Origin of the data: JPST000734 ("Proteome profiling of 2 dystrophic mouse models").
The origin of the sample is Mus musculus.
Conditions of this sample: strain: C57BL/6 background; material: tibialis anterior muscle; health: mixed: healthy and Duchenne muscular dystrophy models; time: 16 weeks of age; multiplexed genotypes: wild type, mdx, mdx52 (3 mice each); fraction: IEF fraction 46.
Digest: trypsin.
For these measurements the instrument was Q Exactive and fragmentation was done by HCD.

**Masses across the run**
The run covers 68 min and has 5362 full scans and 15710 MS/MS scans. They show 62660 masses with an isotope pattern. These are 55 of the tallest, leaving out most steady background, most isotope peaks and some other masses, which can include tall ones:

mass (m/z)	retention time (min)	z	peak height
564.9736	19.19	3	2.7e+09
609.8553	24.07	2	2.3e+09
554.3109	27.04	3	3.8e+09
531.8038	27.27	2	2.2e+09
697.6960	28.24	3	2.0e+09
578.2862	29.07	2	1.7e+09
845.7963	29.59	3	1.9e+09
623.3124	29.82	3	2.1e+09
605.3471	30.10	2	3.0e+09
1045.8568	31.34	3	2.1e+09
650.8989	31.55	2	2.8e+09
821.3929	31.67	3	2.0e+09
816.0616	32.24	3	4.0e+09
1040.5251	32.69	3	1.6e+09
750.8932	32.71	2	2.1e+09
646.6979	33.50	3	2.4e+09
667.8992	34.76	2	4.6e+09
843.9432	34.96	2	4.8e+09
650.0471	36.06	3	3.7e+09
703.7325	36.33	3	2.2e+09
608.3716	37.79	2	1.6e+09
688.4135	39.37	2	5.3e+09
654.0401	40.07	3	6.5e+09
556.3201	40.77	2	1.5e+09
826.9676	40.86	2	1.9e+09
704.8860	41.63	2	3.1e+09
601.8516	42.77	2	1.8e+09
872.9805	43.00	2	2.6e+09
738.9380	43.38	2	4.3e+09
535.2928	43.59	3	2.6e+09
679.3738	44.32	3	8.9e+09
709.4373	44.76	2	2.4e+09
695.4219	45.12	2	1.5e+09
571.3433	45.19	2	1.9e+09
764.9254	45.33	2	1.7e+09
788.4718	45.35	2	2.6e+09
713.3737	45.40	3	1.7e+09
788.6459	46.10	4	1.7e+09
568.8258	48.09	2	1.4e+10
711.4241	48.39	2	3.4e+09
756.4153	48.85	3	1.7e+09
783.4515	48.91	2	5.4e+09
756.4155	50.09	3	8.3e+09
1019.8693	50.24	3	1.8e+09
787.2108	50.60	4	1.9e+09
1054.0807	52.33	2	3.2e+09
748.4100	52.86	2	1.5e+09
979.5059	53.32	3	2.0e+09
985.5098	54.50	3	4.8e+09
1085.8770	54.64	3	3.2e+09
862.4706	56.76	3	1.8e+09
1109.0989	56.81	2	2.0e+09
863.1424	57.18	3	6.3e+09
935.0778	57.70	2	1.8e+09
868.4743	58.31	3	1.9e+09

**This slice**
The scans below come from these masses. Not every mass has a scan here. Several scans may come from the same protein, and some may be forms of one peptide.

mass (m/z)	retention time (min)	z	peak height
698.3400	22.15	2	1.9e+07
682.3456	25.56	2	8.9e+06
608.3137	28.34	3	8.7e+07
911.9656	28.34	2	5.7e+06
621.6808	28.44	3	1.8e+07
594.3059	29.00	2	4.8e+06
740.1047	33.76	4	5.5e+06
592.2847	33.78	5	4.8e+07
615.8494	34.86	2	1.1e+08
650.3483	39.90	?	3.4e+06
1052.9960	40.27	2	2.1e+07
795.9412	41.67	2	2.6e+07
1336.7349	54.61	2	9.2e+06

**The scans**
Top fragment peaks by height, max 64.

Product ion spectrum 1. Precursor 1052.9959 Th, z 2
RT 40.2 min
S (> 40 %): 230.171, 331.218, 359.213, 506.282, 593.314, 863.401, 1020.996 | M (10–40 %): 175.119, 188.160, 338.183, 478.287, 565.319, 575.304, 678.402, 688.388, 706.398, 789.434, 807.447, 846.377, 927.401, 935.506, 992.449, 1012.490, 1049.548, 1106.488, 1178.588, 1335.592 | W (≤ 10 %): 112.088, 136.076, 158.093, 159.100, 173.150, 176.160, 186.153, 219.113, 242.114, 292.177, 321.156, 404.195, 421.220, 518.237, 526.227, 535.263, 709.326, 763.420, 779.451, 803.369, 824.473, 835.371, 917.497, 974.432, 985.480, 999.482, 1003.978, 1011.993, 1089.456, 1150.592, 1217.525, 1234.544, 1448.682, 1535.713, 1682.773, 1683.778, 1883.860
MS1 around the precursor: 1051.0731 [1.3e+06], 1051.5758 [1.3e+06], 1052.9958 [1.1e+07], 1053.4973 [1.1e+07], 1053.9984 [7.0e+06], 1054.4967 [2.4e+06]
Putative IDs:
  (+229.16)-EFSLTQNEPGSSNM(+15.99)YR (almost certain)
Source protein: Isoform 3 of Titin (Ttn, A2ASS6-3)
Marked peaks: 112.088 = imm(R-NH3); 136.076 = imm(Y); 158.093 = y1-NH3+; 175.119 = y1+; 230.171 = tag ion; 242.114 = internal-PGS; 321.156 = y2-NH3+; 331.218 = a1+; 338.183 = y2+; 359.213 = b1+; 421.220 = y3-CH4SO+; 478.287 = a2+; 506.282 = b2+; 535.263 = y4-CH4SO+; 565.319 = a3+; 575.304 = b3-H2O+; 593.314 = b3+; 678.402 = a4+; 688.388 = b4-H2O+; 706.398 = b4+; 709.326 = y6-CH4SO+; 779.451 = a5+; 789.434 = b5-H2O+; 807.447 = b5+; 863.401 = y8-CH4SO+; 917.497 = b6-H2O+; 927.401 = y8+; 935.506 = b6+; 992.449 = y9-CH4SO+; 1020.996 = precursor-CH4SO++; 1049.548 = b7+; 1106.488 = y10-CH4SO+; 1150.592 = a8+; 1178.588 = b8+; 1234.544 = y11-CH4SO+; 1335.592 = y12-CH4SO+; 1448.682 = y13-CH4SO+; 1535.713 = y14-CH4SO+; 1682.773 = y15-CH4SO+; 1683.778 = y15-CH4SO+ M+1

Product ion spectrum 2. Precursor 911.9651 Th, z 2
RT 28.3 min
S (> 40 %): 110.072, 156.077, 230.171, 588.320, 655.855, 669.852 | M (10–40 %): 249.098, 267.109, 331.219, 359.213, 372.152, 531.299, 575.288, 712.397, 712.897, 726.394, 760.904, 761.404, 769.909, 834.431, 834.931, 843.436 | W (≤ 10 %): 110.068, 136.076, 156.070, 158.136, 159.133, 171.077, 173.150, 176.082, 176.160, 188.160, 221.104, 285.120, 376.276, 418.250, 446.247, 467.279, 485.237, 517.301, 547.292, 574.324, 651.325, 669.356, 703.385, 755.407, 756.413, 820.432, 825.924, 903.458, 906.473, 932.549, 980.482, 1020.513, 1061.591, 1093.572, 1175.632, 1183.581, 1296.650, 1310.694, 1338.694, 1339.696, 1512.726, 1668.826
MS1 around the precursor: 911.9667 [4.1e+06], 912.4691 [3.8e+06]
Putative IDs:
  (+229.16)-ESEK(+229.16)ENYLSEH (almost certain)
Source protein: Troponin I, fast skeletal muscle (Tnni2, P13412)
Marked peaks: 110.072 = imm(H); 136.076 = imm(Y); 156.077 = y1+; 230.171 = tag ion; 267.109 = y2-H2O+; 285.120 = y2+; 331.219 = a1+; 359.213 = b1+; 372.152 = y3+; 418.250 = a2+; 446.247 = b2+; 485.237 = y4+; 531.299 = b5++; 547.292 = a3+; 575.288 = b3+; 588.320 = b6++; 669.852 = b7++; 703.385 = internal-SEK(+229.16)E; 726.394 = b8++; 760.904 = b9-H2O++; 761.404 = b9-H2O++ M+1; 769.909 = b9++; 825.924 = b10-NH3++; 834.431 = b10++; 834.931 = b10++ M+1; 903.458 = precursor-NH3++; 932.549 = b4+; 1061.591 = b5+; 1175.632 = b6+; 1310.694 = a7+; 1338.694 = b7+; 1339.696 = b7+ M+1

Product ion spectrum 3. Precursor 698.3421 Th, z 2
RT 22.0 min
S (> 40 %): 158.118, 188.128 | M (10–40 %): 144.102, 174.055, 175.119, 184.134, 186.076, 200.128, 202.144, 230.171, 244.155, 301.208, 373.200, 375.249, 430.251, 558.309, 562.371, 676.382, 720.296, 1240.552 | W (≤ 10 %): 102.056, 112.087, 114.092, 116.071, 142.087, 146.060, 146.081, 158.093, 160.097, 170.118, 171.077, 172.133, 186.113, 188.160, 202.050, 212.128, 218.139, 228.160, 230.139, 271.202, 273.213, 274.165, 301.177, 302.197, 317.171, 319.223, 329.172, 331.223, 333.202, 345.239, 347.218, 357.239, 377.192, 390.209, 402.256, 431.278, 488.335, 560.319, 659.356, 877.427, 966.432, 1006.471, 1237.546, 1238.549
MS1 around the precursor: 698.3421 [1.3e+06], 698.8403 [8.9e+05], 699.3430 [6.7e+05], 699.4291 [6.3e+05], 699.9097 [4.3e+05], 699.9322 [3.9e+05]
Putative IDs:
  (+229.16)-AEQTW(+31.99)ENTR (highly likely)
Source protein: Isoform 3 of Titin (Ttn, A2ASS6-3)
Marked peaks: 102.056 = imm(E); 112.087 = imm(R-NH3); 158.093 = y1-NH3+; 175.119 = y1+; 230.171 = tag ion; 273.213 = a1+; 301.208 = b1+; 390.209 = y3+; 402.256 = a2+; 430.251 = b2+; 558.309 = b3+; 659.356 = b4+; 720.296 = y5-NH3+; 877.427 = b5+; 966.432 = y7+; 1006.471 = b6+

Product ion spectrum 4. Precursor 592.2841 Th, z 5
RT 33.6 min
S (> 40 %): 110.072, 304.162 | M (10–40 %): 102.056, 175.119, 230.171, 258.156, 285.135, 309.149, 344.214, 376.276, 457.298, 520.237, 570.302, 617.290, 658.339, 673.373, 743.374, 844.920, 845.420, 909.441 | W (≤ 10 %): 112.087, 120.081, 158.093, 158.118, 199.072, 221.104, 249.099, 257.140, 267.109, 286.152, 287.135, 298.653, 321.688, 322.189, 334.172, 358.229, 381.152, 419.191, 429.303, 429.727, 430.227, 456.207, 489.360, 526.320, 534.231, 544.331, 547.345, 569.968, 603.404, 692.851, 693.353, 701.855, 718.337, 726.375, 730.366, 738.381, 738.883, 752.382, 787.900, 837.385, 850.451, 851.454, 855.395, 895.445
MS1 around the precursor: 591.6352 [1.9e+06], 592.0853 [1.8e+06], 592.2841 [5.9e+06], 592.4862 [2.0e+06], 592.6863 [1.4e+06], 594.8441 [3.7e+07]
Putative IDs:
  (+229.16)-NLSELEREDSTANEHFHTPTDER picked at isotope +1 (almost certain)
Source protein: Isoform 3 of Titin (Ttn, A2ASS6-3) (or a close relative)
Marked peaks: 102.056 = imm(E); 110.072 = imm(H); 112.087 = imm(R-NH3); 120.081 = imm(F); 158.093 = y1-NH3+; 175.119 = y1+; 230.171 = tag ion; 249.099 = internal-EH-H2O; 257.140 = internal-HF-CO; 267.109 = internal-EH; 285.135 = internal-HF; 286.152 = y2-H2O+; 287.135 = y2-NH3+; 304.162 = y2+; 309.149 = y5++; 344.214 = b1+; 381.152 = internal-NEH; 419.191 = y3+; 429.303 = a2+; 457.298 = b2+; 520.237 = y4+; 526.320 = b3-H2O+; 544.331 = b3+; 617.290 = y5+; 658.339 = b9++; 673.373 = b4+; 692.851 = b10-H2O++; 693.353 = b10-H2O++ M+1; 701.855 = b10++; 718.337 = y6+; 743.374 = b11-H2O++; 752.382 = b11++; 787.900 = b12++; 837.385 = y7-H2O+; 844.920 = b13++; 845.420 = b13++ M+1; 855.395 = y7+; 909.441 = b14++

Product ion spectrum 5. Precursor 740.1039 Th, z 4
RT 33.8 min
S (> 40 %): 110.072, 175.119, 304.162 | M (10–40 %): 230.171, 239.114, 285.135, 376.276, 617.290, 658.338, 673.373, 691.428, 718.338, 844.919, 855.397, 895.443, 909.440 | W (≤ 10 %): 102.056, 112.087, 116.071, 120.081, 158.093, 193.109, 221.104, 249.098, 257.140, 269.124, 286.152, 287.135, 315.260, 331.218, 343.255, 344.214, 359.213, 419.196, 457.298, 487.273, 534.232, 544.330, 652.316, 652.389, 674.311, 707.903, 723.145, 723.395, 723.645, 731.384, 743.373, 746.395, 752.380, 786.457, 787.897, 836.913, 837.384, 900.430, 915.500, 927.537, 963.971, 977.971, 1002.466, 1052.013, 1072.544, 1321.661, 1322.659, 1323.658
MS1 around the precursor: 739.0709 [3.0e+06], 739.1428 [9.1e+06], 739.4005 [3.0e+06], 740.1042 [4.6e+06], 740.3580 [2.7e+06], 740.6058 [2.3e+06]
Putative IDs:
  (+229.16)-NLSELEREDSTANEHFHTPTDER picked at isotope +1 (almost certain)
Source protein: Isoform 3 of Titin (Ttn, A2ASS6-3) (or a close relative)
Marked peaks: 102.056 = imm(E); 110.072 = imm(H); 112.087 = imm(R-NH3); 120.081 = imm(F); 158.093 = y1-NH3+; 175.119 = y1+; 221.104 = internal-HT-H2O; 230.171 = tag ion; 239.114 = internal-HT; 257.140 = internal-HF-CO; 285.135 = internal-HF; 286.152 = y2-H2O+; 287.135 = y2-NH3+; 304.162 = y2+; 344.214 = b1+; 457.298 = b2+; 544.330 = b3+; 617.290 = y5+; 652.316 = b15+++; 658.338 = b9++; 673.373 = b4+; 718.338 = y6+; 743.373 = b11-H2O++; 752.380 = b11++; 786.457 = b5+; 787.897 = b12++; 837.384 = y7-H2O+; 844.919 = b13++; 855.397 = y7+; 900.430 = b14-H2O++; 909.440 = b14++; 915.500 = b6+; 977.971 = b15++; 1002.466 = y8+

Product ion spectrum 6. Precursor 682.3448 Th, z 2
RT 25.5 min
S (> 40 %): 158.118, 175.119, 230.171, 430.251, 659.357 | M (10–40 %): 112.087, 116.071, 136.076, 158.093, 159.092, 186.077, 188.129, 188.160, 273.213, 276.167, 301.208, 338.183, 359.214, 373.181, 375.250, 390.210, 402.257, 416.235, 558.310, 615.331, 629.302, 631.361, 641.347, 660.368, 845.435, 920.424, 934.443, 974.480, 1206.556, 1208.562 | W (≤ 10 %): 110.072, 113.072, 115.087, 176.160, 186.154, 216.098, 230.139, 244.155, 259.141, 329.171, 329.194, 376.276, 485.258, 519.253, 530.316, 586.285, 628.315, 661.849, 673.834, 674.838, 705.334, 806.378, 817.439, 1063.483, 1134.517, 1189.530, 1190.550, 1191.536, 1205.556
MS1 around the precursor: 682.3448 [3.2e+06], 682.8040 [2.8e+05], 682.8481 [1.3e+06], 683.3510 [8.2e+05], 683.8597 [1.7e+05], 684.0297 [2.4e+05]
Compared with scan 3, this peptide measures about 31.99 Da lighter. Recurring here: that scan's b1+, b2+, b3+, b4+, y1+ and y3+. Shifted by that mass: scan 3's b5+ to 845.435, b6+ to 974.480, y7+ to 934.443.
Putative IDs:
  (+229.16)-AEQTWENTR (almost certain)
Source protein: Isoform 3 of Titin (Ttn, A2ASS6-3)
Marked peaks: 112.087 = imm(R-NH3); 158.093 = y1-NH3+; 159.092 = imm(W); 175.119 = y1+; 216.098 = internal-NT; 230.171 = tag ion; 259.141 = y2-NH3+; 273.213 = a1+; 276.167 = y2+; 301.208 = b1+; 373.181 = y3-NH3+; 390.210 = y3+; 402.257 = a2+; 430.251 = b2+; 519.253 = y4+; 530.316 = a3+; 558.310 = b3+; 631.361 = a4+; 641.347 = b4-H2O+; 659.357 = b4+; 673.834 = precursor-NH3++; 705.334 = y5+; 806.378 = y6+; 817.439 = a5+; 845.435 = b5+; 934.443 = y7+; 974.480 = b6+; 1063.483 = y8+

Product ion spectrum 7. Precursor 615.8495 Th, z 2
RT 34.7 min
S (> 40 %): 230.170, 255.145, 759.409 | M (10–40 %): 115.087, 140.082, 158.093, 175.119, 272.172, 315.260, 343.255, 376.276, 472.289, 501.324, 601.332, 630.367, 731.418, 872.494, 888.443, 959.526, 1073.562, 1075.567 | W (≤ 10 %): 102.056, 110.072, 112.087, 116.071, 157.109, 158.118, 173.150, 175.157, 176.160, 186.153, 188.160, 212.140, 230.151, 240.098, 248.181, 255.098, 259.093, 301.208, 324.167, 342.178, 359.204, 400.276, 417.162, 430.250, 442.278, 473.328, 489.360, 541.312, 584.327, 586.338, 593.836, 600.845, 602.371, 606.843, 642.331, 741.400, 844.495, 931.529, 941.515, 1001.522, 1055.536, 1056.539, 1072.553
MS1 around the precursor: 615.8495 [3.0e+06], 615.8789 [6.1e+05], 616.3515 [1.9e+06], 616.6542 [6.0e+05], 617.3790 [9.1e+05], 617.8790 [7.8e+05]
Putative IDs:
  (+229.16)-LGTEEISPR (almost certain)
Source protein: Unconventional myosin-Ic (Myo1c, Q9WTI7)
Marked peaks: 102.056 = imm(E); 112.087 = imm(R-NH3); 157.109 = y1-H2O+; 158.093 = y1-NH3+; 175.119 = y1+; 230.170 = tag ion; 255.145 = y2-NH3+; 259.093 = internal-EE; 272.172 = y2+; 315.260 = a1+; 342.178 = y3-NH3+; 343.255 = b1+; 359.204 = y3+; 400.276 = b2+; 417.162 = internal-GTEE; 472.289 = y4+; 473.328 = a3+; 501.324 = b3+; 601.332 = y5+; 602.371 = a4+; 606.843 = precursor-H2O++; 630.367 = b4+; 731.418 = a5+; 741.400 = b5-H2O+; 759.409 = b5+; 844.495 = a6+; 872.494 = b6+; 888.443 = y8+; 931.529 = a7+; 941.515 = b7-H2O+; 959.526 = b7+

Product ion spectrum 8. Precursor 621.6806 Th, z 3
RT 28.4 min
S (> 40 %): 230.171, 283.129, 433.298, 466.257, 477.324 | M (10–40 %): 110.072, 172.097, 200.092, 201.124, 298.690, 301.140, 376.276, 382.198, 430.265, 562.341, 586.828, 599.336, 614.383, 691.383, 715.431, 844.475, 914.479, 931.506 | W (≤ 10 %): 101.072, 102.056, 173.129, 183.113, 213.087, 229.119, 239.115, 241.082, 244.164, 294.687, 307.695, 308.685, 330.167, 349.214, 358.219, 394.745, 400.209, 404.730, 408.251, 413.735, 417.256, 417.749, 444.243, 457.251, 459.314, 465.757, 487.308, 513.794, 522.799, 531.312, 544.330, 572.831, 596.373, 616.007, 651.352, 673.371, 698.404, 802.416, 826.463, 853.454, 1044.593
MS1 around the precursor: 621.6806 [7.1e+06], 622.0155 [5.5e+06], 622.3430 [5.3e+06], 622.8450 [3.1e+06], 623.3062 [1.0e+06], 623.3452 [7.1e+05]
Putative IDs:
  (+229.16)-TREVTDLQEEGK(+229.16) (almost certain)
Source protein: Beta-parvin (Parvb, Q9ES46)
Marked peaks: 101.072 = imm(Q); 102.056 = imm(E); 173.129 = internal-VT-CO; 183.113 = internal-VT-H2O; 201.124 = internal-VT; 229.119 = internal-EV; 230.171 = tag ion; 244.164 = b2++; 308.685 = b3++; 330.167 = internal-EVT; 349.214 = b4-H2O++; 358.219 = b4++; 376.276 = y1+; 433.298 = y2+; 457.251 = b6-H2O++; 466.257 = b6++; 513.794 = b7-H2O++; 522.799 = b7++; 544.330 = y3-H2O+; 562.341 = y3+; 586.828 = b8++; 599.336 = b3-NH3+; 616.007 = precursor-NH3+++; 651.352 = b9++; 673.371 = y4-H2O+; 691.383 = y4+; 698.404 = b4-NH3+; 715.431 = b4+; 802.416 = y5-NH3+; 914.479 = b6-NH3+; 931.506 = b6+; 1044.593 = b7+

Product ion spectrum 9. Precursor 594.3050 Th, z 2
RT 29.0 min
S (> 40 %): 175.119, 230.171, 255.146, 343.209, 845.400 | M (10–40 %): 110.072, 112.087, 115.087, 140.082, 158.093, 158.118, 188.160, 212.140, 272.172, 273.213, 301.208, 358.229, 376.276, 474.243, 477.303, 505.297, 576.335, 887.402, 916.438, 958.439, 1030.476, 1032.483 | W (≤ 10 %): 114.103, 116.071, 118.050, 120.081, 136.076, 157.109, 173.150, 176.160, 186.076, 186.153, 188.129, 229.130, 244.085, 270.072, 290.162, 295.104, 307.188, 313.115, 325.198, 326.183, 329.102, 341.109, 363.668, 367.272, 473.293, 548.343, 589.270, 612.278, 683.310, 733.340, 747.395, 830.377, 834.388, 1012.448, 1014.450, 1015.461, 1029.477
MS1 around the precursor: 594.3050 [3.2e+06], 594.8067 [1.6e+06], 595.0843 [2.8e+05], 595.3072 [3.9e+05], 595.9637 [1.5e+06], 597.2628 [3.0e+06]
Putative IDs: no reliable match

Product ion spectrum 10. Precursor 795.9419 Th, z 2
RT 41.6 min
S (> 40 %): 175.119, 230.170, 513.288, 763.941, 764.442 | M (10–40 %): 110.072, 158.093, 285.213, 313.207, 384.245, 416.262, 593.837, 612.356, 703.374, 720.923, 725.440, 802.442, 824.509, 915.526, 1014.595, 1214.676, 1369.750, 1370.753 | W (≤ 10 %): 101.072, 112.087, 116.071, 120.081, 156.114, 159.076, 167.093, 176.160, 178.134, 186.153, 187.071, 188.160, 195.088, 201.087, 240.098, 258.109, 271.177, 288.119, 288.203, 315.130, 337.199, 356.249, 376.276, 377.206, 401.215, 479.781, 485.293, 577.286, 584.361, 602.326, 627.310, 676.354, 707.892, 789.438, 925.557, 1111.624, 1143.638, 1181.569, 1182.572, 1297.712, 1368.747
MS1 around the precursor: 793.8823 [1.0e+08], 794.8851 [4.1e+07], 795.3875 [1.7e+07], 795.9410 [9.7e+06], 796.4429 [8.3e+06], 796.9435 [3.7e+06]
Putative IDs:
  (+229.16)-M(+15.99)AEVLVTGEQLR (almost certain)
Source protein: DEP domain-containing mTOR-interacting protein (Deptor, Q570Y9)
Marked peaks: 101.072 = imm(Q); 112.087 = imm(R-NH3); 158.093 = y1-NH3+; 175.119 = y1+; 230.170 = tag ion; 271.177 = y2-NH3+; 288.119 = internal-TGE; 288.203 = y2+; 315.130 = internal-GEQ; 377.206 = b1+; 384.245 = b2-CH4SO+; 416.262 = y3+; 513.288 = b3-CH4SO+; 577.286 = b3+; 602.326 = y5+; 612.356 = b4-CH4SO+; 676.354 = b4+; 703.374 = y6+; 725.440 = b5-CH4SO+; 763.941 = precursor-CH4SO++; 764.442 = precursor-CH4SO++ M+1; 789.438 = b5+; 802.442 = y7+; 824.509 = b6-CH4SO+; 915.526 = y8+; 925.557 = b7-CH4SO+; 1014.595 = y9+; 1111.624 = b9-CH4SO+; 1143.638 = y10+; 1214.676 = y11+

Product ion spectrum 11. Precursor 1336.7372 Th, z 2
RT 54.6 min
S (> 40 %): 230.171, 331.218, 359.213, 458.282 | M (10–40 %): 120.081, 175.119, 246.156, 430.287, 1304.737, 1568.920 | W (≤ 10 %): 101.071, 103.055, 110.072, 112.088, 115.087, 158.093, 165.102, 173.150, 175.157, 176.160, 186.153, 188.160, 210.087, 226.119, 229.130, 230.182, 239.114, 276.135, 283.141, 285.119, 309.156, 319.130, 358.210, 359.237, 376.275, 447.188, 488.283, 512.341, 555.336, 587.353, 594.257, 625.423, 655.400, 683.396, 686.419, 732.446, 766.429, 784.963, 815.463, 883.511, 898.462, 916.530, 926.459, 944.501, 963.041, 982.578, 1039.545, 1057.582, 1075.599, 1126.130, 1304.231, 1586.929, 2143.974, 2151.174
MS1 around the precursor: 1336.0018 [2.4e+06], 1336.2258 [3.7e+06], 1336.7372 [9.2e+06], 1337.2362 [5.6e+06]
Putative IDs:
  (+229.16)-EVPQM(+15.99)C(+57.02)IPGK(+229.16)IEEVVLEAR picked at isotope +1 (almost certain)
Source protein: Glycogen debranching enzyme (Agl, F8VPN4)
Marked peaks: 101.071 = imm(Q); 112.088 = imm(R-NH3); 158.093 = y1-NH3+; 175.119 = y1+; 226.119 = internal-PQ; 229.130 = y2-NH3+; 230.171 = tag ion; 246.156 = y2+; 331.218 = a1+; 359.213 = b1+; 430.287 = a2+; 458.282 = b2+; 488.283 = y4+; 512.341 = internal-PGK(+229.16); 555.336 = b3+; 587.353 = y5+; 625.423 = internal-IPGK(+229.16); 655.400 = a4+; 683.396 = b4+; 686.419 = y6+; 766.429 = b5-CH4SO+; 784.963 = y12++; 815.463 = y7+; 883.511 = internal-PGK(+229.16)IEE; 926.459 = b6-CH4SO+; 944.501 = y8+; 1039.545 = b7-CH4SO+; 1057.582 = y9+; 1304.231 = precursor-CH4SO++; 1304.737 = precursor-CH4SO++ M+1; 1568.920 = y12+

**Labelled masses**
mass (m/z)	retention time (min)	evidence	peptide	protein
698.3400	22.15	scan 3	(+229.16)-AEQTW(+31.99)ENTR	Ttn
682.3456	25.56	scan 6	(+229.16)-AEQTWENTR	Ttn
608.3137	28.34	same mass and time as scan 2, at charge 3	(+229.16)-ESEK(+229.16)ENYLSEH	Tnni2
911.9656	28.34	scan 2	(+229.16)-ESEK(+229.16)ENYLSEH	Tnni2
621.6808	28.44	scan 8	(+229.16)-TREVTDLQEEGK(+229.16)	Parvb
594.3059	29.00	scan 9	unassigned	-
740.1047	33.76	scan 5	(+229.16)-NLSELEREDSTANEHFHTPTDER picked at isotope +1	Ttn (or a close relative)
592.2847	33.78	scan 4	(+229.16)-NLSELEREDSTANEHFHTPTDER picked at isotope +1	Ttn (or a close relative)
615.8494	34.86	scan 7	(+229.16)-LGTEEISPR	Myo1c
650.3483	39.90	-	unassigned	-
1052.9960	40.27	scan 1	(+229.16)-EFSLTQNEPGSSNM(+15.99)YR	Ttn
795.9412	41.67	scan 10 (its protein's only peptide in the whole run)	(+229.16)-M(+15.99)AEVLVTGEQLR	Deptor (rests on one peptide)
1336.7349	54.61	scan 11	(+229.16)-EVPQM(+15.99)C(+57.02)IPGK(+229.16)IEEVVLEAR picked at isotope +1	Agl

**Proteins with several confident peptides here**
- Scans 1, 3, 4, 5 and 6: 3 peptides of Isoform 3 of Titin (Ttn, A2ASS6-3). These scans cover residues 3572-3580, 4448-4463 and 5037-5059 of its 5508 residues. 1 of the peptides could also come from a close relative.